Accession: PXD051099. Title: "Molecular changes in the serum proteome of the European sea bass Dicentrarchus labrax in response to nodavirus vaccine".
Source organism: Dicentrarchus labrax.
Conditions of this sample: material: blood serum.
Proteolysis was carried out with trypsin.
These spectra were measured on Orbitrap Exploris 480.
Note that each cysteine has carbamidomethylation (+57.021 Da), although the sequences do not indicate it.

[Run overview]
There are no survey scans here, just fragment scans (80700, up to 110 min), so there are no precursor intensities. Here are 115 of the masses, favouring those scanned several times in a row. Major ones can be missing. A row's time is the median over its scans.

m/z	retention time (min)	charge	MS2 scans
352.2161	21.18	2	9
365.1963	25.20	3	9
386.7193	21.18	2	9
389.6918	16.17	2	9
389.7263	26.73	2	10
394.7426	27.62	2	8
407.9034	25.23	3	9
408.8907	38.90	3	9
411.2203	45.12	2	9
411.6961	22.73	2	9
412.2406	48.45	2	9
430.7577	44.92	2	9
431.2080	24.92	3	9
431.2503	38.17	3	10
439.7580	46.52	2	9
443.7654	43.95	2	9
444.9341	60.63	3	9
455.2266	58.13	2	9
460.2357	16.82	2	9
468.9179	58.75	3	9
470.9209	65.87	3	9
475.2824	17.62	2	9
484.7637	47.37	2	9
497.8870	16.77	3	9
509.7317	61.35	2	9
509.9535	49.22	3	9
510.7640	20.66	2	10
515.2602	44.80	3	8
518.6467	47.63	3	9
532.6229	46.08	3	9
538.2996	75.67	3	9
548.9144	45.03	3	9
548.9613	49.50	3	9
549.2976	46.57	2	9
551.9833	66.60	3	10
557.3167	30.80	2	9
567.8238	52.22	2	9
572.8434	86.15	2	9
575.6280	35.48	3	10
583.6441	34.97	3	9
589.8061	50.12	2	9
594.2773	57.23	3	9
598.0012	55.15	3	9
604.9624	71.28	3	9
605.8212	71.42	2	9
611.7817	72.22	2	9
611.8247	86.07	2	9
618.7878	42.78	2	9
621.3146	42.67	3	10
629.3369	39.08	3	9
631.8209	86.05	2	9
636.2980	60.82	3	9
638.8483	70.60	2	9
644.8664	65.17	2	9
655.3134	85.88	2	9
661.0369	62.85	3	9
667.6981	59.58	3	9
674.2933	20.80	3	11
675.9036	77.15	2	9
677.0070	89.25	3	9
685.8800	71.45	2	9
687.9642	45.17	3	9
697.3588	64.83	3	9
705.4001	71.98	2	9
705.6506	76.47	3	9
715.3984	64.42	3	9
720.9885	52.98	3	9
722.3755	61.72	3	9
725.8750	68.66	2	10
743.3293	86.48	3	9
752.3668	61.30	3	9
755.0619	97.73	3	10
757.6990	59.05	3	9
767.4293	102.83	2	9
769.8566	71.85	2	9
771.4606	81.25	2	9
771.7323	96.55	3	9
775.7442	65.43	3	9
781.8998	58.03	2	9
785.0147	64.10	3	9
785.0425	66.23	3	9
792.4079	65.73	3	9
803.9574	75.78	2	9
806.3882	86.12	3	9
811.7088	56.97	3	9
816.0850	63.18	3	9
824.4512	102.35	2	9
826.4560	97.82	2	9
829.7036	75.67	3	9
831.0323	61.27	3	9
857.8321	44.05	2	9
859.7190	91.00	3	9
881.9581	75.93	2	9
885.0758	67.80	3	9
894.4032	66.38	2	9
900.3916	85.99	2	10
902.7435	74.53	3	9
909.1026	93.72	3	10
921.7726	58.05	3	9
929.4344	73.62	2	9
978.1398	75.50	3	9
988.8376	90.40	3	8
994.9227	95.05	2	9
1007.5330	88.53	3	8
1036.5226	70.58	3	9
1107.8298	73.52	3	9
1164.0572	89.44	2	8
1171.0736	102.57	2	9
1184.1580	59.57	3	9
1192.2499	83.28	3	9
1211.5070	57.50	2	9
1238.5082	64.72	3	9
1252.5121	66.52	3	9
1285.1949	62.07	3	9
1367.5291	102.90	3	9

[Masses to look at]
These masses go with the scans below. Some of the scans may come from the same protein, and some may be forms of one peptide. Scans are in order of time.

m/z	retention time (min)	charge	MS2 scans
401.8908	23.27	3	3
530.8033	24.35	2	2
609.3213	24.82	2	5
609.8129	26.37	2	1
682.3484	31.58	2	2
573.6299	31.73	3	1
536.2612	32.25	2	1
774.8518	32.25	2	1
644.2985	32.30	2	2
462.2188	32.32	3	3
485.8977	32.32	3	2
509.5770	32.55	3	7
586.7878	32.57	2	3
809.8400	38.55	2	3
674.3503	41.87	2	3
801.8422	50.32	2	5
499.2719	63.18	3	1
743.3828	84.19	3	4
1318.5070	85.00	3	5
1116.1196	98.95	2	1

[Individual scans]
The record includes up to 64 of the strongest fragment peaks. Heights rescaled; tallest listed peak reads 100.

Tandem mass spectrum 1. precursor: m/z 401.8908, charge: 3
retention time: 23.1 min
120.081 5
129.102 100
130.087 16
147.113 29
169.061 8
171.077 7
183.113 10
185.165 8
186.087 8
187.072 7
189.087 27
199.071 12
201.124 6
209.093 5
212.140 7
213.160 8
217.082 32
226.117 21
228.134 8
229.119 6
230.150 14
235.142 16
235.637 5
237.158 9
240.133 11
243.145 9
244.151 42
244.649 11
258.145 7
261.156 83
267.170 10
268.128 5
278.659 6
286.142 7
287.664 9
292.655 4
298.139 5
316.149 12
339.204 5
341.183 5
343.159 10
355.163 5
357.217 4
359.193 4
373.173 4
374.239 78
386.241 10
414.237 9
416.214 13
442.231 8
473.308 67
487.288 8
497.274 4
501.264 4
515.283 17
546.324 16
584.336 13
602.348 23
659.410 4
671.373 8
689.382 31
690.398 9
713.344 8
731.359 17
Matched peaks: 147.11 y1 +K | 261.16 y2 +N | 374.24 y3 +L | 473.31 y4 +V | 237.16 y4(2+) | 602.35 y5 +E | 689.38 y6 +S | 230.15 b2 +TK | 359.19 b3 +E | 416.21 b4 +G | 515.28 b5 +V | 258.15 b5(2+) | 731.36 b7 +SE | 129.10 y1-18 | 130.09 y1-17 | 243.15 y2-18 | 357.22 y3-17 | 584.34 y5-18 | 671.37 y6-18 | 414.24 y8-18(2+) | 212.14 b2-18 | 341.18 b3-18 | 497.27 b5-18 | 292.66 b6-18(2+) | 713.34 b7-18 | 487.29 a5 | 169.06 internal EG-18 | 185.17 internal VL-28 | 187.07 internal EG | 189.09 internal SE-28 | 199.07 internal SE-18 | 201.12 internal EV-28 | 213.16 internal VL | 217.08 internal SE | 228.13 internal LN | 229.12 internal EV | 268.13 internal EGV-18 | 286.14 internal EGV | 298.14 internal VSE-18 | 316.15 internal VSE | 373.17 internal EGVS
Candidate: TKEGVSEVLNK
Chance of being right: 99%
Competing matches: -
Protein: Lipocalin (LIPO, E6ZIH5)

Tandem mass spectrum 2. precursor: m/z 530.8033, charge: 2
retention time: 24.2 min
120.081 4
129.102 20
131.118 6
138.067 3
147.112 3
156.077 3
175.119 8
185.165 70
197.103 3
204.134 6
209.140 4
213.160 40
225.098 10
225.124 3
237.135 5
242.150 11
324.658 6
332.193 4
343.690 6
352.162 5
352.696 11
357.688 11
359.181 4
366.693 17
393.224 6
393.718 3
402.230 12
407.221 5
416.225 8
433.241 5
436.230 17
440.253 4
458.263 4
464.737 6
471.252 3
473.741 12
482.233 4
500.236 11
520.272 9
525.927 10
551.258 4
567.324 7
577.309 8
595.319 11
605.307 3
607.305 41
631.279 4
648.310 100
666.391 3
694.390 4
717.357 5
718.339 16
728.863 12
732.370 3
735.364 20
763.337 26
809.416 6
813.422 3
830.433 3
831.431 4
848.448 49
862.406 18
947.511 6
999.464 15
Matched peaks: 147.11 y1 +K | 204.13 y2 +G | 332.19 y3 +Q | 433.24 y4 +T | 520.27 y5 +S | 607.31 y6 +S | 735.36 y7 +Q | 848.45 y8 +L | 947.51 y9 +V | 213.16 b2 +LV | 129.10 y1-18 | 717.36 y7-18 | 718.34 y7-17 | 359.18 y7-18(2+) | 830.43 y8-18 | 185.17 a2
Candidate: LVLQSSTQGK
Chance of being right: 99%
Competing matches: -
Protein: Protein AMBP (LOC127370529, A0A8P4GKL5)

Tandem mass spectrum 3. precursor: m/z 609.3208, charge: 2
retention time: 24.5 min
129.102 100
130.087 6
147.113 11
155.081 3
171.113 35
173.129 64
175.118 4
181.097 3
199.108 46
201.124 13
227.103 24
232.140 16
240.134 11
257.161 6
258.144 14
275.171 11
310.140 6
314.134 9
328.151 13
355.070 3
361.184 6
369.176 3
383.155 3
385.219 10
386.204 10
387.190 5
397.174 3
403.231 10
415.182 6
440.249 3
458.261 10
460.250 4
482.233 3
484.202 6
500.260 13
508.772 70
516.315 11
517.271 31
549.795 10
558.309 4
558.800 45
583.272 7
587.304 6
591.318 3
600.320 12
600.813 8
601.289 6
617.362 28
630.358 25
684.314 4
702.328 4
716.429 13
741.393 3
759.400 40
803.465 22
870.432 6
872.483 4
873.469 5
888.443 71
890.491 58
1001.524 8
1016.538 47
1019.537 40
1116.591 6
Matched peaks: 147.11 y1 +K | 275.17 y2 +Q | 403.23 y3 +Q | 516.32 y4 +L | 617.36 y5 +T | 716.43 y6 +V | 803.47 y7 +S | 890.49 y8 +S | 1019.54 y9 +E | 1116.59 y10 +P | 558.80 y10(2+) | 199.11 b2 +TP | 328.15 b3 +E | 415.18 b4 +S | 702.33 b7 +SVT | 129.10 y1-18 | 130.09 y1-17 | 257.16 y2-18 | 258.14 y2-17 | 385.22 y3-18 | 386.20 y3-17 | 872.48 y8-18 | 873.47 y8-17 | 1001.52 y9-18 | 549.80 y10-18(2+) | 181.10 b2-18 | 310.14 b3-18 | 397.17 b4-18 | 484.20 b5-18 | 583.27 b6-18 | 684.31 b7-18 | 171.11 a2 | 387.19 a4 | 600.32 parent-18(2+) | 600.81 parent-17(2+) | 173.13 internal VT-28 | 201.12 internal VT | 227.10 internal PE | 314.13 internal PES
Candidate: TPESSVTLQQK
Chance of being right: 99%
Competing matches: -
Protein: Lipocalin (LIPO, E6ZIH5)

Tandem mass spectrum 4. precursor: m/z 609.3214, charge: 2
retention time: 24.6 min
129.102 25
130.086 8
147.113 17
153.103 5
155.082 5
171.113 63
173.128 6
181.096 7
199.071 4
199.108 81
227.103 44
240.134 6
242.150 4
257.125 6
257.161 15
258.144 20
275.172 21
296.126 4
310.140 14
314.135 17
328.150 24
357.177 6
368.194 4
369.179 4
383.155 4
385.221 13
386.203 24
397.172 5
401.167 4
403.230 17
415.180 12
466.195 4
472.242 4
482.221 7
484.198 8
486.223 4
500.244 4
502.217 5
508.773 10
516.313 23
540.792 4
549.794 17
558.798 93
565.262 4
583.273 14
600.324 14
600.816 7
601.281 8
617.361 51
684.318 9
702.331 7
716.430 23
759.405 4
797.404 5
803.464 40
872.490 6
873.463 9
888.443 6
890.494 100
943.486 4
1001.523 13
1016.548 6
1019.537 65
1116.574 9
The same precursor as scan 3 and at about the same time. Recurring here: that scan's y3, y4, y5, y6, y7, y8, y9 and y10(2+).
Matched peaks: 147.11 y1 +K | 275.17 y2 +Q | 403.23 y3 +Q | 516.31 y4 +L | 617.36 y5 +T | 716.43 y6 +V | 803.46 y7 +S | 890.49 y8 +S | 1019.54 y9 +E | 558.80 y10(2+) +P | 199.11 b2 +TP | 328.15 b3 +E | 415.18 b4 +S | 502.22 b5 +S | 601.28 b6 +V | 702.33 b7 +T | 129.10 y1-18 | 130.09 y1-17 | 257.16 y2-18 | 258.14 y2-17 | 385.22 y3-18 | 386.20 y3-17 | 872.49 y8-18 | 873.46 y8-17 | 1001.52 y9-18 | 549.79 y10-18(2+) | 181.10 b2-18 | 310.14 b3-18 | 397.17 b4-18 | 583.27 b6-18 | 684.32 b7-18 | 797.40 b8-18 | 171.11 a2 | 227.10 internal PE | 242.15 internal LQ | 257.13 internal QQ | 296.13 internal PES-18 | 314.14 internal PES | 401.17 internal PESS
Candidate: TPESSVTLQQK
Chance of being right: 99%
Competing matches: -
Protein: Lipocalin (LIPO, E6ZIH5)

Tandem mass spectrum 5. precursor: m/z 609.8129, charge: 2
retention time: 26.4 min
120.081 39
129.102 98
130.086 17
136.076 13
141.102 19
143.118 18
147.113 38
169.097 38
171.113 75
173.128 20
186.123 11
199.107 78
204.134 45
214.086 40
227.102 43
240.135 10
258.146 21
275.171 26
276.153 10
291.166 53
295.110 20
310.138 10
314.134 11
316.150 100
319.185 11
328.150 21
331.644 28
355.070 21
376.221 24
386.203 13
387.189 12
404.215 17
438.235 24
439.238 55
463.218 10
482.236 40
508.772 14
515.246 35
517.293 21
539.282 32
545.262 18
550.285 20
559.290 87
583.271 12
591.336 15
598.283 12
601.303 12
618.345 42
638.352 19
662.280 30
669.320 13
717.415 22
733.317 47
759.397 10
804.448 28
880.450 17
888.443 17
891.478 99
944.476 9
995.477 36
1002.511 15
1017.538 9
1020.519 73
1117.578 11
Compared with scan 4, the neutral mass is about 0.98 Da heavier. The peaks in common include that scan's b2, b3, y1 and y2. Shifted by that mass: that scan's y3 to 404.22, y4 to 517.29, y5 to 618.35, y6 to 717.42, y7 to 804.45.
Matched peaks: 147.11 y1 +K | 275.17 y2 +Q | 404.22 y3 +Q(deam) | 517.29 y4 +L | 618.35 y5 +T | 717.42 y6 +V | 804.45 y7 +S | 891.48 y8 +S | 1020.52 y9 +E | 1117.58 y10 +P | 559.29 y10(2+) | 199.11 b2 +TP | 328.15 b3 +E | 129.10 y1-18 | 130.09 y1-17 | 258.15 y2-17 | 386.20 y3-18 | 387.19 y3-17 | 1002.51 y9-18 | 550.29 y10-18(2+) | 310.14 b3-18 | 583.27 b6-18 | 171.11 a2 | 601.30 parent-17(2+) | 314.13 internal PES
Candidate: TPESSVTLQ(deam)QK
Chance of being right: 55%
Competing matches: TPESSVTLQQ(deam)K (40%)
Protein: Lipocalin (LIPO, E6ZIH5)

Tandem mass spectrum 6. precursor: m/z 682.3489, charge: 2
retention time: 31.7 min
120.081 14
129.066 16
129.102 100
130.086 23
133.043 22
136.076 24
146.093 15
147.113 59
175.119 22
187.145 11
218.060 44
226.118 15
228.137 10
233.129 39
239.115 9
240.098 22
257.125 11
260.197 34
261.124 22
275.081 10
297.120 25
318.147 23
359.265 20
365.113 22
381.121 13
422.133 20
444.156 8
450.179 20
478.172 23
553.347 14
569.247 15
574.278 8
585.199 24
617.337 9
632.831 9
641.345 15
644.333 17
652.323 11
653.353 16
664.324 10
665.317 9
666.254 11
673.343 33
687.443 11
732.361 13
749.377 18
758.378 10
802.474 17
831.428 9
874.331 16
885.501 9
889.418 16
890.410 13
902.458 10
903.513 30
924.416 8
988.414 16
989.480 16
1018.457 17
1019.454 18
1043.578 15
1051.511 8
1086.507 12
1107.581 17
Matched peaks: 147.11 y1 +K | 260.20 y2 +I | 359.27 y3 +V | 687.44 y6 +TNI | 802.47 y7 +D | 903.51 y8 +T | 1107.58 y10 +GM(ox) | 257.13 b2 +QQ | 129.10 y1-18 | 130.09 y1-17 | 885.50 y8-18 | 1043.58 y10-64 | 239.12 b2-18 | 240.10 b2-17 | 297.12 b3-17 | 444.16 b4-17 | 874.33 b8-18 | 988.41 b9-17 | 1086.51 b10-18 | 673.34 parent-18(2+)
Candidate: QQGM(ox)TDTNIVIK
Chance of being right: 99%
Competing matches: -
Protein: Protein AMBP (LOC127370529, A0A8P4GKL5)

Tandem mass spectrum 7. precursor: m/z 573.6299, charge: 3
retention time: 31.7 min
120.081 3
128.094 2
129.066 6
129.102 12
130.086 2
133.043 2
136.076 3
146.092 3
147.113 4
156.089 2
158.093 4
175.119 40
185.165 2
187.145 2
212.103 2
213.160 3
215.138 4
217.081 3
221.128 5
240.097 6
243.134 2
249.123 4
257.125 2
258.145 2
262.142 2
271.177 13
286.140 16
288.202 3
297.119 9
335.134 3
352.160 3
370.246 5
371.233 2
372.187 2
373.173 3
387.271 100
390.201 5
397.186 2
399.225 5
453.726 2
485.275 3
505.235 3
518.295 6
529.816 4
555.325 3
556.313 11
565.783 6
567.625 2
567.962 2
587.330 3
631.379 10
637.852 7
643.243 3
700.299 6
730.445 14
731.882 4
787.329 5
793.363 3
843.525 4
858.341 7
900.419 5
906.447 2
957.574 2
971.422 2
Matched peaks: 147.11 y1 +K | 262.14 y2 +D | 390.20 y3 +Q | 518.30 y4 +K | 631.38 y5 +I | 730.45 y6 +V | 843.53 y7 +I | 957.57 y8 +N | 529.82 y9(2+) +T | 587.33 y10(2+) +D | 637.85 y11(2+) +T | 731.88 y13(2+) +GM | 257.13 b2 +QQ | 129.10 y1-18 | 130.09 y1-17 | 372.19 y3-18 | 373.17 y3-17 | 240.10 b2-17 | 297.12 b3-17 | 643.24 b6-18 | 858.34 b8-18 | 971.42 b9-18 | 567.63 parent-18(3+) | 567.96 parent-17(3+) | 370.25 internal IKQ | 485.28 internal IKQD
Candidate: QQGMTDTNIVIKQDK
Chance of being right: 99%
Competing matches: -
Protein: Protein AMBP (LOC127370529, A0A8P4GKL5)

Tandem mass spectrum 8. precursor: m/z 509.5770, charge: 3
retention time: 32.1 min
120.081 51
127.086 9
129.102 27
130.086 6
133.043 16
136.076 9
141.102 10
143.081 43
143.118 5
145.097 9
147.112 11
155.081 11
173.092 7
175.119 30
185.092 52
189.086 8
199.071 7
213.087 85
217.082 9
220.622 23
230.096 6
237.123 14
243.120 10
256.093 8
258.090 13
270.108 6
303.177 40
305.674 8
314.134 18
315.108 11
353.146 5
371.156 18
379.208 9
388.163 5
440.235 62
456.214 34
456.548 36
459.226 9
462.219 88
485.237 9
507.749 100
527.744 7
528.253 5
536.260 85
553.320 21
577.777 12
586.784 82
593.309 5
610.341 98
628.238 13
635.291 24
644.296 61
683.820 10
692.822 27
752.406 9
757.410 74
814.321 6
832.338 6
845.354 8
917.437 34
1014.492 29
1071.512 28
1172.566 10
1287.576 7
Matched peaks: 175.12 y1 +R | 303.18 y2 +Q | 440.24 y3 +H | 220.62 y3(2+) | 553.32 y4 +L | 610.34 y5 +G | 305.67 y5(2+) | 757.41 y6 +F | 379.21 y6(2+) | 917.44 y7 +C | 459.23 y7(2+) | 1014.49 y8 +P | 507.75 y8(2+) | 1071.51 y9 +G | 536.26 y9(2+) | 1172.57 y10 +T | 586.78 y10(2+) | 1287.58 y11 +D | 644.30 y11(2+) | 692.82 y12(2+) +P | 462.22 y12(3+) | 143.08 b2 +AA | 593.31 y5-17 | 527.74 y9-17(2+) | 577.78 y10-18(2+) | 635.29 y11-18(2+) | 683.82 y12-18(2+) | 127.09 internal GP-28 | 155.08 internal GP | 185.09 internal PD-28 | 189.09 internal DT-28 | 199.07 internal DT-18 | 213.09 internal PD | 217.08 internal DT | 230.10 internal PC-28 | 258.09 internal PC | 314.13 internal PDT | 371.16 internal PDTG | 628.24 internal PDTGPC | 120.08 immonium F | 133.04 immonium C(cam)
Candidate: AAPDTGPCFGLHQR
Chance of being right: 99%
Competing matches: -
Protein: Protein AMBP (LOC127370529, A0A8P4GKL5)

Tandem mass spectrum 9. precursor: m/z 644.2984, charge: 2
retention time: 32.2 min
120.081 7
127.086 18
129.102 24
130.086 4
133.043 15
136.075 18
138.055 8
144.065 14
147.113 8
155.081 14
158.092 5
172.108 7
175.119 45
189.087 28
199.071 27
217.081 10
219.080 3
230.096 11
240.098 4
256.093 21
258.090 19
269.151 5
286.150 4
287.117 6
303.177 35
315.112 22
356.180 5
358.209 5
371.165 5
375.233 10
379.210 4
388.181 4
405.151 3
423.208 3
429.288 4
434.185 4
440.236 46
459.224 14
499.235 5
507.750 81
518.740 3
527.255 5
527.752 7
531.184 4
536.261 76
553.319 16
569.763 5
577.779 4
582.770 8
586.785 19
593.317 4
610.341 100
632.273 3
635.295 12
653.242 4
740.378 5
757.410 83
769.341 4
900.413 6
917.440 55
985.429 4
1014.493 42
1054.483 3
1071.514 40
Relative to scan 8, the neutral mass is about 239.13 Da lighter. Recurring here: that scan's y6(2+), y7, y7(2+), y8, y8(2+), y9, y9(2+) and y10(2+).
Matched peaks: 175.12 y1 +R | 303.18 y2 +Q | 440.24 y3 +H | 553.32 y4 +L | 610.34 y5 +G | 757.41 y6 +F | 379.21 y6(2+) | 917.44 y7 +C | 459.22 y7(2+) | 1014.49 y8 +P | 507.75 y8(2+) | 1071.51 y9 +G | 536.26 y9(2+) | 586.79 y10(2+) +T | 217.08 b2 +DT | 531.18 b5 +GPC | 158.09 y1-17 | 286.15 y2-17 | 423.21 y3-17 | 593.32 y5-17 | 740.38 y6-17 | 900.41 y7-17 | 499.24 y8-17(2+) | 1054.48 y9-17 | 527.75 y9-17(2+) | 577.78 y10-18(2+) | 199.07 b2-18 | 256.09 b3-18 | 189.09 a2 | 635.30 parent-18(2+) | 127.09 internal GP-28 | 155.08 internal GP | 230.10 internal PC-28 | 258.09 internal PC | 315.11 internal GPC | 120.08 immonium F | 133.04 immonium C(cam)
Candidate: DTGPCFGLHQR
Chance of being right: 99%
Competing matches: -
Protein: Protein AMBP (LOC127370529, A0A8P4GKL5)

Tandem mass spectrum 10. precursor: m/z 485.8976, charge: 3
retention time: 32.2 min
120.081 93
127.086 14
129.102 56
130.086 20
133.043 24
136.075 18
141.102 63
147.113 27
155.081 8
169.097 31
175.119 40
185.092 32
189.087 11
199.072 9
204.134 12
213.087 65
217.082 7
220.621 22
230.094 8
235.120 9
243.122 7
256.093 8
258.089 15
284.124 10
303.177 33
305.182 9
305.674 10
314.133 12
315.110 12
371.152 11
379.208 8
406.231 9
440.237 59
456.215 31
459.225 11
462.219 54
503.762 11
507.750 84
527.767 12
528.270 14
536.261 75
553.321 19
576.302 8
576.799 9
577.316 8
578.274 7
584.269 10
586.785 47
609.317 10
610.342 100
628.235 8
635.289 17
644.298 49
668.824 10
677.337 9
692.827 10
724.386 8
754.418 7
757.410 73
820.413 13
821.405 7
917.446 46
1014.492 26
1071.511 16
Against scan 8, this peptide measures about 71.04 Da lighter. The peaks in common include scan 8's y8, y8(2+), y9, y9(2+), y10(2+), y11(2+), y12(2+) and y12(3+).
Matched peaks: 175.12 y1 +R | 303.18 y2 +Q | 440.24 y3 +H | 220.62 y3(2+) | 553.32 y4 +L | 610.34 y5 +G | 305.67 y5(2+) | 757.41 y6 +F | 379.21 y6(2+) | 917.45 y7 +C | 459.23 y7(2+) | 1014.49 y8 +P | 507.75 y8(2+) | 1071.51 y9 +G | 536.26 y9(2+) | 586.79 y10(2+) +T | 644.30 y11(2+) +D | 692.83 y12(2+) +P | 462.22 y12(3+) | 169.10 b2 +AP | 284.12 b3 +D | 578.27 y10-17(2+) | 635.29 y11-18(2+) | 141.10 a2 | 127.09 internal GP-28 | 155.08 internal GP | 185.09 internal PD-28 | 189.09 internal DT-28 | 199.07 internal DT-18 | 213.09 internal PD | 217.08 internal DT | 230.09 internal PC-28 | 258.09 internal PC | 314.13 internal PDT | 315.11 internal GPC | 628.24 internal PDTGPC | 120.08 immonium F | 133.04 immonium C(cam)
Candidate: APDTGPCFGLHQR
Chance of being right: 99%
Competing matches: -
Protein: Protein AMBP (LOC127370529, A0A8P4GKL5)

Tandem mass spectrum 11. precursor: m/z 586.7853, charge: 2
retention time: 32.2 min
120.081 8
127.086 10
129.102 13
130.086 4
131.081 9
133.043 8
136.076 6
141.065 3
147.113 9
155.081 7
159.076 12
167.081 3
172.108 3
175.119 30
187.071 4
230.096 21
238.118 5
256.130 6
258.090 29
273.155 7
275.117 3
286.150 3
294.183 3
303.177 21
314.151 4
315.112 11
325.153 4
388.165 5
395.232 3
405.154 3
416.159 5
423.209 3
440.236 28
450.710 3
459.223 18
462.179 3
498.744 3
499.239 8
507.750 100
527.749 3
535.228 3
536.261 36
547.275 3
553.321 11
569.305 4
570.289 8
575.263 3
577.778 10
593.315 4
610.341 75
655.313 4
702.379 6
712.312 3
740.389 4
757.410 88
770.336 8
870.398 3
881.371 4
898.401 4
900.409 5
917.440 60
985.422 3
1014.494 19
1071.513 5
Compared with scan 9, this peptide measures about 115.03 Da lighter. Recurring here: that scan's y5, y6, y7, y7(2+), y8, y8(2+), y9 and y9(2+). Shifted by that mass: scan 9's b5 to 416.16 (b4 here).
Matched peaks: 175.12 y1 +R | 303.18 y2 +Q | 440.24 y3 +H | 553.32 y4 +L | 610.34 y5 +G | 757.41 y6 +F | 917.44 y7 +C | 459.22 y7(2+) | 1014.49 y8 +P | 507.75 y8(2+) | 1071.51 y9 +G | 536.26 y9(2+) | 159.08 b2 +TG | 256.13 b3 +P | 416.16 b4 +C | 870.40 b8 | 286.15 y2-17 | 423.21 y3-17 | 593.32 y5-17 | 740.39 y6-17 | 900.41 y7-17 | 450.71 y7-17(2+) | 499.24 y8-17(2+) | 527.75 y9-17(2+) | 141.07 b2-18 | 238.12 b3-18 | 131.08 a2 | 388.17 a4 | 577.78 parent-18(2+) | 127.09 internal GP-28 | 155.08 internal GP | 230.10 internal PC-28 | 258.09 internal PC | 315.11 internal GPC | 462.18 internal GPCF | 575.26 internal PCFGL | 120.08 immonium F | 133.04 immonium C(cam)
Candidate: TGPCFGLHQR
Chance of being right: 99%
Competing matches: -
Protein: Protein AMBP (LOC127370529, A0A8P4GKL5)

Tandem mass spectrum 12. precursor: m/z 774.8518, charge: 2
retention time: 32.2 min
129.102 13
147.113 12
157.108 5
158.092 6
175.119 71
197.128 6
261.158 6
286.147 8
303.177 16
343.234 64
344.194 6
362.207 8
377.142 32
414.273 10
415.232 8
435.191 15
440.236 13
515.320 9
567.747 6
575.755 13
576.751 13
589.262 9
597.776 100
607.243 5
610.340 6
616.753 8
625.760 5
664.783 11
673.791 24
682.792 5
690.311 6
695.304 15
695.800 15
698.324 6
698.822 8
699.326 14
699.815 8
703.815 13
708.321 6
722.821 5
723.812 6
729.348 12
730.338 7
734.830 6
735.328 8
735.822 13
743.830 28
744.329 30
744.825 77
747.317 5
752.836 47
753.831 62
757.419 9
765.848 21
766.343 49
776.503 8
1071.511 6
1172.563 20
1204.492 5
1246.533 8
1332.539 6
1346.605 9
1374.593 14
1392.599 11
Compared with scan 8, the neutral mass is about 21.98 Da heavier. Shared peaks include scan 8's y1, y2, y3, y5, y6, y9 and y10. Moved by the same mass, divided by the ion's charge: that scan's y12(2+) to 703.82.
Matched peaks: 175.12 y1 +R | 303.18 y2 +Q | 440.24 y3 +H | 610.34 y5 +GL | 757.42 y6 +F | 1071.51 y9 +GPC | 1172.56 y10 +T | 703.82 y12(2+) +PD(na) | 377.14 b4 | 1246.53 b12 | 1374.59 b13 +Q | 157.11 y1-18 | 158.09 y1-17 | 286.15 y2-17 | 695.30 y12-17(2+) | 765.85 parent-18(2+) | 766.34 parent-17(2+) | 695.80 y12-17(2+) iso1
Candidate: AAPDTGPCFGLHQR + a sodium ion in place of a proton (+21.982 Da) (site open)
Chance of being right: 90%
Competing matches: -
Protein: Protein AMBP (LOC127370529, A0A8P4GKL5)

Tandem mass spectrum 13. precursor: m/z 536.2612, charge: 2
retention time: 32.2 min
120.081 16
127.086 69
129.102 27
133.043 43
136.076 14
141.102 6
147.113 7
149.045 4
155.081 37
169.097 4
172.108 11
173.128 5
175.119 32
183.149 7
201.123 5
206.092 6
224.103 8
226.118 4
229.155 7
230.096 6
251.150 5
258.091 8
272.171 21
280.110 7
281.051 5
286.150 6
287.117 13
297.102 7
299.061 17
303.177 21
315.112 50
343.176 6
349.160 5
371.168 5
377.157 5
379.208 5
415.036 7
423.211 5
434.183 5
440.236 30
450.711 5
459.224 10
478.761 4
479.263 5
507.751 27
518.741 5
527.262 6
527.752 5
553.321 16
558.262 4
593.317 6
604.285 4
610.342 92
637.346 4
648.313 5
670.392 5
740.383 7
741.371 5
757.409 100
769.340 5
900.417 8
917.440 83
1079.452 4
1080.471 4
Compared with scan 11, this peptide measures about 101.05 Da lighter. Recurring here: scan 11's y2, y3, y4, y5, y6, y7, y7(2+) and y8(2+). Moved by the same mass: scan 11's b3 to 155.08 (b2 here), b4 to 315.11 (b3 here), b8 to 769.34 (b7 here).
Matched peaks: 175.12 y1 +R | 303.18 y2 +Q | 440.24 y3 +H | 553.32 y4 +L | 610.34 y5 +G | 757.41 y6 +F | 379.21 y6(2+) | 917.44 y7 +C | 459.22 y7(2+) | 507.75 y8(2+) +P | 155.08 b2 +GP | 315.11 b3 +C | 769.34 b7 | 286.15 y2-17 | 423.21 y3-17 | 593.32 y5-17 | 740.38 y6-17 | 900.42 y7-17 | 450.71 y7-17(2+) | 297.10 b3-18 | 127.09 a2 | 287.12 a3 | 527.75 parent-17(2+) | 230.10 internal PC-28 | 251.15 internal LH | 258.09 internal PC | 120.08 immonium F | 133.04 immonium C(cam)
Candidate: GPCFGLHQR
Chance of being right: 99%
Competing matches: -
Protein: Protein AMBP (LOC127370529, A0A8P4GKL5)

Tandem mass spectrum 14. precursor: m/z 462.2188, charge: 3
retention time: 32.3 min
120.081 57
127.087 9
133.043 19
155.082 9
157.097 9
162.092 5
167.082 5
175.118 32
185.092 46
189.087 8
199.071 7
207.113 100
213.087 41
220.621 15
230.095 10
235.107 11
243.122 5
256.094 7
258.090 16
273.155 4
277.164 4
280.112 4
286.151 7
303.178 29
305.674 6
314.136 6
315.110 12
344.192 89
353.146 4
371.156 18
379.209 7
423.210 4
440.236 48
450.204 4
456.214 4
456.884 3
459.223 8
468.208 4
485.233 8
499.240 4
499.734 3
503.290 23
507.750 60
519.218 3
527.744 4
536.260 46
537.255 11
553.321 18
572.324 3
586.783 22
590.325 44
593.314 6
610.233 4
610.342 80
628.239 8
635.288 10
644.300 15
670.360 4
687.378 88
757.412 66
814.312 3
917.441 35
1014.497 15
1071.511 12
Relative to scan 10, the neutral mass is about 71.04 Da lighter. Shared peaks include scan 10's y7, y7(2+), y8, y8(2+), y9, y9(2+), y10(2+) and y11(2+). Moved by the same mass: that scan's b3 to 213.09 (b2 here).
Matched peaks: 175.12 y1 +R | 303.18 y2 +Q | 440.24 y3 +H | 220.62 y3(2+) | 553.32 y4 +L | 277.16 y4(2+) | 610.34 y5 +G | 305.67 y5(2+) | 757.41 y6 +F | 379.21 y6(2+) | 917.44 y7 +C | 459.22 y7(2+) | 1014.50 y8 +P | 507.75 y8(2+) | 1071.51 y9 +G | 536.26 y9(2+) | 586.78 y10(2+) +T | 644.30 y11(2+) +D | 213.09 b2 +PD | 314.14 b3 +T | 371.16 b4 +G | 468.21 b5 +P | 628.24 b6 +C | 286.15 y2-17 | 423.21 y3-17 | 593.31 y5-17 | 499.24 y8-17(2+) | 527.74 y9-17(2+) | 635.29 y11-18(2+) | 353.15 b4-18 | 610.23 b6-18 | 814.31 b8-18 | 185.09 a2 | 456.21 parent-18(3+) | 127.09 internal GP-28 | 155.08 internal GP | 230.10 internal PC-28 | 258.09 internal PC | 315.11 internal GPC | 120.08 immonium F | 133.04 immonium C(cam)
Candidate: PDTGPCFGLHQR
Chance of being right: 99%
Competing matches: -
Protein: Protein AMBP (LOC127370529, A0A8P4GKL5)

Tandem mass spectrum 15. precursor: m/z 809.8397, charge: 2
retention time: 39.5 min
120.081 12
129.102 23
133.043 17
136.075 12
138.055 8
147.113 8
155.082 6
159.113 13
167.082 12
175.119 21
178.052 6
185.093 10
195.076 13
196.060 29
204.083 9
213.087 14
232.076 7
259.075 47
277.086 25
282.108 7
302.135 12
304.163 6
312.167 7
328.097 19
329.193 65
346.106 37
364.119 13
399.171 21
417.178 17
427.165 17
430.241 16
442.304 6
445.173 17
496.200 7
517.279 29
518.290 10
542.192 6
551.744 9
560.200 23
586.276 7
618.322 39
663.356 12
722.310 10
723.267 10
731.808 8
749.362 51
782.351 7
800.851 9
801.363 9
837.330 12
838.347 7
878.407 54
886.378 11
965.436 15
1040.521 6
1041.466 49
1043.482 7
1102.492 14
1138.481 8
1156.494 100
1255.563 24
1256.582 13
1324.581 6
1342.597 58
Matched peaks: 175.12 y1 +R | 329.19 y3 +PG | 430.24 y4 +T | 517.28 y5 +S | 618.32 y6 +T | 749.36 y7 +M | 878.41 y8 +E | 1041.47 y9 +Y | 1156.49 y10 +D | 1255.56 y11 +V | 1342.60 y12 +S | 277.09 b2 +EM(ox) | 364.12 b3 +S | 312.17 y3-17 | 1138.48 y10-18 | 1324.58 y12-18 | 213.09 b2-64 | 259.08 b2-18 | 346.11 b3-18 | 445.17 b4-18 | 560.20 b5-18 | 723.27 b6-18 | 155.08 internal PG | 302.14 internal SVD | 136.08 immonium Y
Candidate: EM(ox)SVDYEMTSTPGR
Chance of being right: 99%
Competing matches: -
Protein: Protein AMBP (LOC127370529, A0A8P4GKL5)

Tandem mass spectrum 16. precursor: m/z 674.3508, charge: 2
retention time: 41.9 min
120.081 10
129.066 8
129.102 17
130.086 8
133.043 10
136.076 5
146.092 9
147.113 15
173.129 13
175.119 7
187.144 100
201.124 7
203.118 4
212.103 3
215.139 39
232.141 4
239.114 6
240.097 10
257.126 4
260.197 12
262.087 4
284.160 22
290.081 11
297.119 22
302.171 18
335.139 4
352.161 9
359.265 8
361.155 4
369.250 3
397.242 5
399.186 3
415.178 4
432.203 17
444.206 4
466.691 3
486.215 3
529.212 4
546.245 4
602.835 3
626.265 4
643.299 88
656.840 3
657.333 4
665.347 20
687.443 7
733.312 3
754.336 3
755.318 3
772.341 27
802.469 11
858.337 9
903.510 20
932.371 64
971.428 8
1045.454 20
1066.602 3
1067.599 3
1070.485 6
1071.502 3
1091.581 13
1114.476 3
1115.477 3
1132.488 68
Compared with scan 6, the neutral mass is about 16.00 Da lighter. Shared peaks include scan 6's b2, y1, y2, y3, y6, y7 and y8. Moved by the same mass: scan 6's y10 to 1091.58.
Matched peaks: 147.11 y1 +K | 260.20 y2 +I | 359.27 y3 +V | 687.44 y6 +TNI | 802.47 y7 +D | 903.51 y8 +T | 1091.58 y10 +GM | 257.13 b2 +QQ | 546.25 b5 +GMT | 129.10 y1-18 | 130.09 y1-17 | 239.11 b2-18 | 240.10 b2-17 | 297.12 b3-17 | 529.21 b5-17 | 858.34 b8-18 | 971.43 b9-18 | 1070.49 b10-18 | 665.35 parent-18(2+)
Candidate: QQGMTDTNIVIK
Chance of being right: 99%
Competing matches: -
Protein: Protein AMBP (LOC127370529, A0A8P4GKL5)
Likely co-fragmented peptide: TLSLCEPNPCR (2+), giving 175.12 y1 | 215.14 b2 | 302.17 b3 | 432.20 y3 | 643.30 y5 | 772.34 y6 | 932.37 y7 | 1045.45 y8 | 1132.49 y9

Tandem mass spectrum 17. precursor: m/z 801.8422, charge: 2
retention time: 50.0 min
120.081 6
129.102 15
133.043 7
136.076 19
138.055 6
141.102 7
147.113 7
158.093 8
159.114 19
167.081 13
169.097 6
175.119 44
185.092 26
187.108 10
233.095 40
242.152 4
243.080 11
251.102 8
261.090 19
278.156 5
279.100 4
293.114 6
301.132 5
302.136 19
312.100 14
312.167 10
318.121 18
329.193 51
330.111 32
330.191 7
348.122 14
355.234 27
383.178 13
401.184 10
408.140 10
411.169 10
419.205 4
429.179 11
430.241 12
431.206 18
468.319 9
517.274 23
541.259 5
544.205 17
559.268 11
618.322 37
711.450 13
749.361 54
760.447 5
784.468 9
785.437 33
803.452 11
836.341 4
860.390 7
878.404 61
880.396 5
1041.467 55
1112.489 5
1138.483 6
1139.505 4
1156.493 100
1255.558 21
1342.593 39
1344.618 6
Relative to scan 15, this peptide measures about 15.99 Da lighter. Recurring here: scan 15's y5, y6, y7, y8, y9, y10, y11 and y12. Moved by the same mass: that scan's b2 to 261.09, b3 to 348.12.
Matched peaks: 175.12 y1 +R | 329.19 y3 +PG | 430.24 y4 +T | 517.27 y5 +S | 618.32 y6 +T | 749.36 y7 +M | 878.40 y8 +E | 1041.47 y9 +Y | 1156.49 y10 +D | 1255.56 y11 +V | 1342.59 y12 +S | 261.09 b2 +EM | 348.12 b3 +S | 158.09 y1-17 | 312.17 y3-17 | 860.39 y8-18 | 1138.48 y10-18 | 243.08 b2-18 | 330.11 b3-18 | 429.18 b4-18 | 544.21 b5-18 | 233.10 a2 | 159.11 internal SV-28 | 169.10 internal SV-18 | 187.11 internal SV | 251.10 internal DY-28 | 279.10 internal DY | 293.11 internal YE | 302.14 internal SVD | 408.14 internal DYE | 136.08 immonium Y
Candidate: EMSVDYEMTSTPGR
Chance of being right: 99%
Competing matches: -
Protein: Protein AMBP (LOC127370529, A0A8P4GKL5)

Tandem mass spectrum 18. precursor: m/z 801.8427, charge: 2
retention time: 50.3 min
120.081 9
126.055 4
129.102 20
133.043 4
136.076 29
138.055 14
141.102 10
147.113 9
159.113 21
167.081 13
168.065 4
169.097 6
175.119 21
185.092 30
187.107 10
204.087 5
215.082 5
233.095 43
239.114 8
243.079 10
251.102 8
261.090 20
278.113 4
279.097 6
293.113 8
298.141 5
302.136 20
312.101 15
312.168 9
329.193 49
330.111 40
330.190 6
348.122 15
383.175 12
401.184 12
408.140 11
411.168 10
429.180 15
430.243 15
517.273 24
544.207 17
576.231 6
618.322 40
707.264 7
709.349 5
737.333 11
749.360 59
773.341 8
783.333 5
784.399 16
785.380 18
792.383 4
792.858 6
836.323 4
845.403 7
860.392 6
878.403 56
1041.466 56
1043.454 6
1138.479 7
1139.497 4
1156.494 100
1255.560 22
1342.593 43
The same precursor as scan 17 and at about the same time. Recurring here: that scan's y5, y6, y7, y8, y9, y10, y11 and y12.
Matched peaks: 175.12 y1 +R | 329.19 y3 +PG | 430.24 y4 +T | 517.27 y5 +S | 618.32 y6 +T | 749.36 y7 +M | 878.40 y8 +E | 1041.47 y9 +Y | 1156.49 y10 +D | 1255.56 y11 +V | 1342.59 y12 +S | 261.09 b2 +EM | 348.12 b3 +S | 312.17 y3-17 | 860.39 y8-18 | 1138.48 y10-18 | 243.08 b2-18 | 330.11 b3-18 | 429.18 b4-18 | 544.21 b5-18 | 707.26 b6-18 | 233.10 a2 | 159.11 internal SV-28 | 169.10 internal SV-18 | 187.11 internal SV | 251.10 internal DY-28 | 279.10 internal DY | 293.11 internal YE | 302.14 internal SVD | 408.14 internal DYE | 136.08 immonium Y
Candidate: EMSVDYEMTSTPGR
Chance of being right: 99%
Competing matches: -
Protein: Protein AMBP (LOC127370529, A0A8P4GKL5)

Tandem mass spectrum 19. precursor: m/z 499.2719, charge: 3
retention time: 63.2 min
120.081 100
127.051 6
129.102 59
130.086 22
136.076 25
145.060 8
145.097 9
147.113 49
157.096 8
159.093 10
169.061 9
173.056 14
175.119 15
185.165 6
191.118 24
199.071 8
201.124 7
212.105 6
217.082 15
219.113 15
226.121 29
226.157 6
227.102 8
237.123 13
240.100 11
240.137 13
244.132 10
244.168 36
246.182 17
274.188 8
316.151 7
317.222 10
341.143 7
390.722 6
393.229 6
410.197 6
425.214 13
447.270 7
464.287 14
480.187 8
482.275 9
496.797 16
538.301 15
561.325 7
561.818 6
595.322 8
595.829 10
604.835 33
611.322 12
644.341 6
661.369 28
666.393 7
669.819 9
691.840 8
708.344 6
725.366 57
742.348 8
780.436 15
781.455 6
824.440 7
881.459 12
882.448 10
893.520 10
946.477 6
Matched peaks: 175.12 y1 +R | 425.21 y3 +YS | 538.30 y4 +L | 666.39 y5 +K | 780.44 y6 +N | 390.72 y6(2+) | 893.52 y7 +L | 496.80 y8(2+) +V | 561.33 y9(2+) +E | 604.84 y10(2+) +S | 595.83 y10-18(2+) | 169.06 b2-18 | 136.08 immonium Y
Candidate: EGVSEVLNKLYSR at M+2
Chance of being right: 99%
Competing matches: -
Protein: Lipocalin (LIPO, E6ZIH5)

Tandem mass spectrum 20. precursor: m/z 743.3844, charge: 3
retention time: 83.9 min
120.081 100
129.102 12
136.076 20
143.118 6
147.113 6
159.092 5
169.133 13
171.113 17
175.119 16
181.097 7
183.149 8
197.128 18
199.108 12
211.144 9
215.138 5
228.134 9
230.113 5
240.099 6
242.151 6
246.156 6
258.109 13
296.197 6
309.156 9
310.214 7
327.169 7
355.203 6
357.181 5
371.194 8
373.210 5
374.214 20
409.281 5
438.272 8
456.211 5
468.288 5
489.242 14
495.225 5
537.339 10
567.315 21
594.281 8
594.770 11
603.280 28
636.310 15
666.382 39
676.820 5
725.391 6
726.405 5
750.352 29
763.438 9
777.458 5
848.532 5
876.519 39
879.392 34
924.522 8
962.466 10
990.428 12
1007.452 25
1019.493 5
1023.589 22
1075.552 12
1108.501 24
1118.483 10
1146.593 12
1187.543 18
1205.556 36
Matched peaks: 175.12 y1 +R | 246.16 y2 +A | 374.21 y3 +Q | 489.24 y4 +D | 636.31 y5 +F | 750.35 y6 +N | 879.39 y7 +E | 1007.45 y8 +Q | 1108.50 y9 +T | 1205.56 y10 +P | 603.28 y10(2+) | 676.82 y11(2+) +F | 197.13 b2 +VP | 296.20 b3 +V | 409.28 b4 +L | 537.34 b5 +Q | 666.38 b6 +E | 763.44 b7 +P | 876.52 b8 +L | 1023.59 b9 +F | 990.43 y8-17 | 495.23 y8-18(2+) | 1187.54 y10-18 | 594.28 y10-18(2+) | 594.77 y10-17(2+) | 169.13 a2 | 171.11 internal PT-28 | 181.10 internal PT-18 | 183.15 internal PL-28 | 199.11 internal PT | 211.14 internal PL | 230.11 internal TQ | 240.10 internal QE-18 | 242.15 internal LQ | 258.11 internal QE | 310.21 internal PVL | 371.19 internal LQE | 438.27 internal PVLQ | 456.21 internal PTQE | 567.32 internal PVLQE | 120.08 immonium F
Candidate: VPVLQEPLFPTQENFDQAR
Chance of being right: 99%
Competing matches: -
Protein: Protein AMBP (LOC127370529, A0A8P4GKL5)

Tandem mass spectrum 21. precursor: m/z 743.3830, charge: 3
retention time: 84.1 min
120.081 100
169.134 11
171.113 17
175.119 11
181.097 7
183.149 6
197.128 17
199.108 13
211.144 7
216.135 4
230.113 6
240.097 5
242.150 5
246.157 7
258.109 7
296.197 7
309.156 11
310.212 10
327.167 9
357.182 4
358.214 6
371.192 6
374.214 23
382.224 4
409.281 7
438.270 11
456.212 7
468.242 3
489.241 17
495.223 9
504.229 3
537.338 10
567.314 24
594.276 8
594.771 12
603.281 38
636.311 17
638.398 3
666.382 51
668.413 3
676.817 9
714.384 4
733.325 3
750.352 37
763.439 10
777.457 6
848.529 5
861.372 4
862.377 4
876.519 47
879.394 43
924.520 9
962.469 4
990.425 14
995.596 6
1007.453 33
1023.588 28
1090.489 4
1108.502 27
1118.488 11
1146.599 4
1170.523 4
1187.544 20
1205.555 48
The same precursor as scan 20 and at about the same time. Recurring here: scan 20's y5, y6, y7, y8, y9, y10, y10(2+) and y11(2+).
Matched peaks: 175.12 y1 +R | 246.16 y2 +A | 374.21 y3 +Q | 489.24 y4 +D | 636.31 y5 +F | 750.35 y6 +N | 879.39 y7 +E | 1007.45 y8 +Q | 504.23 y8(2+) | 1108.50 y9 +T | 1205.56 y10 +P | 603.28 y10(2+) | 676.82 y11(2+) +F | 197.13 b2 +VP | 296.20 b3 +V | 409.28 b4 +L | 537.34 b5 +Q | 666.38 b6 +E | 763.44 b7 +P | 876.52 b8 +L | 1023.59 b9 +F | 733.33 y6-17 | 862.38 y7-17 | 990.43 y8-17 | 495.22 y8-18(2+) | 1090.49 y9-18 | 1187.54 y10-18 | 594.28 y10-18(2+) | 594.77 y10-17(2+) | 169.13 a2 | 848.53 a8 | 995.60 a9 | 171.11 internal PT-28 | 181.10 internal PT-18 | 183.15 internal PL-28 | 199.11 internal PT | 211.14 internal PL | 230.11 internal TQ | 240.10 internal QE-18 | 242.15 internal LQ | 258.11 internal QE | 309.16 internal PTQ-18 | 310.21 internal PVL | 327.17 internal PTQ | 358.21 internal PLF | 371.19 internal LQE | 438.27 internal PVLQ | 456.21 internal PTQE | 468.24 internal LQEP | 567.31 internal PVLQE | 120.08 immonium F
Candidate: VPVLQEPLFPTQENFDQAR
Chance of being right: 99%
Competing matches: -
Protein: Protein AMBP (LOC127370529, A0A8P4GKL5)

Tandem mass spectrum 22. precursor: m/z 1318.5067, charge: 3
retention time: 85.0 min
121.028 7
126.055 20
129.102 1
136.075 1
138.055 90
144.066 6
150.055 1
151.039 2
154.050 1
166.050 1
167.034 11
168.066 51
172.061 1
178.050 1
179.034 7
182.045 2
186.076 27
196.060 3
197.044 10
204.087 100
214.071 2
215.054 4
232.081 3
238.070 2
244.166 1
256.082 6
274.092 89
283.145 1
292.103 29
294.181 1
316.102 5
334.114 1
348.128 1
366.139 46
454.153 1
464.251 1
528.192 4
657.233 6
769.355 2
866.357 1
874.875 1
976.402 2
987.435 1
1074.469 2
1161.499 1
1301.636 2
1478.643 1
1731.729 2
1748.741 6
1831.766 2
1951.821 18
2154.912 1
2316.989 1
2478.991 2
Matched peaks: 294.18 y2 +FK | 769.36 y6 | 987.44 y8 +SM | 1074.47 y9 +S | 1161.50 y10 +S | 129.10 y1-18 | 283.15 a2 | 138.06 ox HexNAc fragment | 144.07 ox HexNAc fragment | 168.07 ox HexNAc-2H2O | 186.08 ox HexNAc-H2O | 204.09 ox HexNAc | 274.09 ox NeuAc-H2O | 292.10 ox NeuAc | 366.14 ox HexHexNAc | 528.19 ox Hex2HexNAc | 657.23 ox HexHexNAcNeuAc | 874.88 Y0(2+) | 976.40 Y1(2+) | 1748.74 Y0 | 1951.82 Y1 | 2154.91 Y2 | 2478.99 Y4 | 136.08 immonium Y
Candidate: YFYN(HexNAc4Hex5NeuAc2)SSSMSCEVFK
Chance of being right: 90%
Competing matches: -
Protein: Protein AMBP (LOC127370529, A0A8P4GKL5)

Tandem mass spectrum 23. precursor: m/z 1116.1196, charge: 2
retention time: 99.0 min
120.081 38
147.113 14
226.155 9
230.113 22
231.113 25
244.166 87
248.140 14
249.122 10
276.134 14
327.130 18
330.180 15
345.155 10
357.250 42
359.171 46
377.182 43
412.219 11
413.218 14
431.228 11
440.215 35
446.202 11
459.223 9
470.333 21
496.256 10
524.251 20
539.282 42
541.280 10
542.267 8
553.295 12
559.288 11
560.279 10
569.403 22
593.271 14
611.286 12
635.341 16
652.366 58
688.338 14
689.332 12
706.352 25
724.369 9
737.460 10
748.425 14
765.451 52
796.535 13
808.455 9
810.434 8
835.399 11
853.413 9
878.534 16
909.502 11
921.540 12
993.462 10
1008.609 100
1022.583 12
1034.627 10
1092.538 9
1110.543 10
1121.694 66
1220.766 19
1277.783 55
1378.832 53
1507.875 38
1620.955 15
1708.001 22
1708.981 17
Matched peaks: 147.11 y1 +K | 244.17 y2 +P | 357.25 y3 +L | 470.33 y4 +I | 569.40 y5 +V | 796.54 y7 +NI | 1008.61 y9 +PD | 1121.69 y10 +L | 1220.77 y11 +V | 1277.78 y12 +G | 1378.83 y13 +T | 1507.88 y14 +E | 1620.96 y15 +L | 1708.00 y16 +S | 249.12 b2 +FT | 377.18 b3 +Q | 524.25 b4 +F | 611.29 b5 +S | 724.37 b6 +L | 853.41 b7 +E | 1110.54 b10 +TGV | 226.16 y2-18 | 231.11 b2-18 | 359.17 b3-18 | 593.27 b5-18 | 706.35 b6-18 | 835.40 b7-18 | 993.46 b9-18 | 1092.54 b10-18 | 496.26 a4 | 230.11 internal TQ | 248.14 internal QF-28 | 276.13 internal QF | 327.13 internal PDN | 440.22 internal LPDN | 539.28 internal PDNIV | 652.37 internal PDNIVI | 120.08 immonium F
Candidate: FTQFSLETGVLPDNIVILPK
Chance of being right: 99%
Competing matches: -
Protein: Lipocalin (LIPO, E6ZIH5)

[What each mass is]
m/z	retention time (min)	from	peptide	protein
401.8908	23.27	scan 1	TKEGVSEVLNK	LIPO
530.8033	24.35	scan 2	LVLQSSTQGK	Protein AMBP (A0A8P4GKL5)
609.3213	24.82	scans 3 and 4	TPESSVTLQQK	LIPO
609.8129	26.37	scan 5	TPESSVTLQ(deam)QK (site uncertain)	LIPO
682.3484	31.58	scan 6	QQGM(ox)TDTNIVIK	Protein AMBP (A0A8P4GKL5)
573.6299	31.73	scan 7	QQGMTDTNIVIKQDK	Protein AMBP (A0A8P4GKL5)
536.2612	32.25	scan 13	GPCFGLHQR	Protein AMBP (A0A8P4GKL5)
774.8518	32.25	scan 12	AAPDTGPCFGLHQR with a sodium ion in place of a proton (+21.982 Da) (unlocalised)	Protein AMBP (A0A8P4GKL5)
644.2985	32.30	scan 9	DTGPCFGLHQR	Protein AMBP (A0A8P4GKL5)
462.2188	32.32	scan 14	PDTGPCFGLHQR	Protein AMBP (A0A8P4GKL5)
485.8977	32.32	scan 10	APDTGPCFGLHQR	Protein AMBP (A0A8P4GKL5)
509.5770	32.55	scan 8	AAPDTGPCFGLHQR	Protein AMBP (A0A8P4GKL5)
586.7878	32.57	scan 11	TGPCFGLHQR	Protein AMBP (A0A8P4GKL5)
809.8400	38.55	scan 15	EM(ox)SVDYEMTSTPGR	Protein AMBP (A0A8P4GKL5)
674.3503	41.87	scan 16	QQGMTDTNIVIK	Protein AMBP (A0A8P4GKL5)
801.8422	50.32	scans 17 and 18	EMSVDYEMTSTPGR	Protein AMBP (A0A8P4GKL5)
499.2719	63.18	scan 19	EGVSEVLNKLYSR at M+2	LIPO
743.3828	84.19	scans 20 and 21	VPVLQEPLFPTQENFDQAR	Protein AMBP (A0A8P4GKL5)
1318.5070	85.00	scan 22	YFYN(HexNAc4Hex5NeuAc2)SSSMSCEVFK	Protein AMBP (A0A8P4GKL5)
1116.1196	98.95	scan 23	FTQFSLETGVLPDNIVILPK	LIPO

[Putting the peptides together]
- Scans 1, 3, 4, 5, 19 and 23: 4 peptides of Lipocalin (LIPO, E6ZIH5). These scans cover residues 131-176 of its 182 residues.
- Scans 2, 6, 7, 8, 9, 10, 11, 12, 13, 14, 15, 16, 17, 18, 20, 21 and 22: 12 peptides of Protein AMBP (LOC127370529, A0A8P4GKL5). These scans cover residues 22-40, 69-78, 93-106, 171-185 and 239-266 of its 356 residues.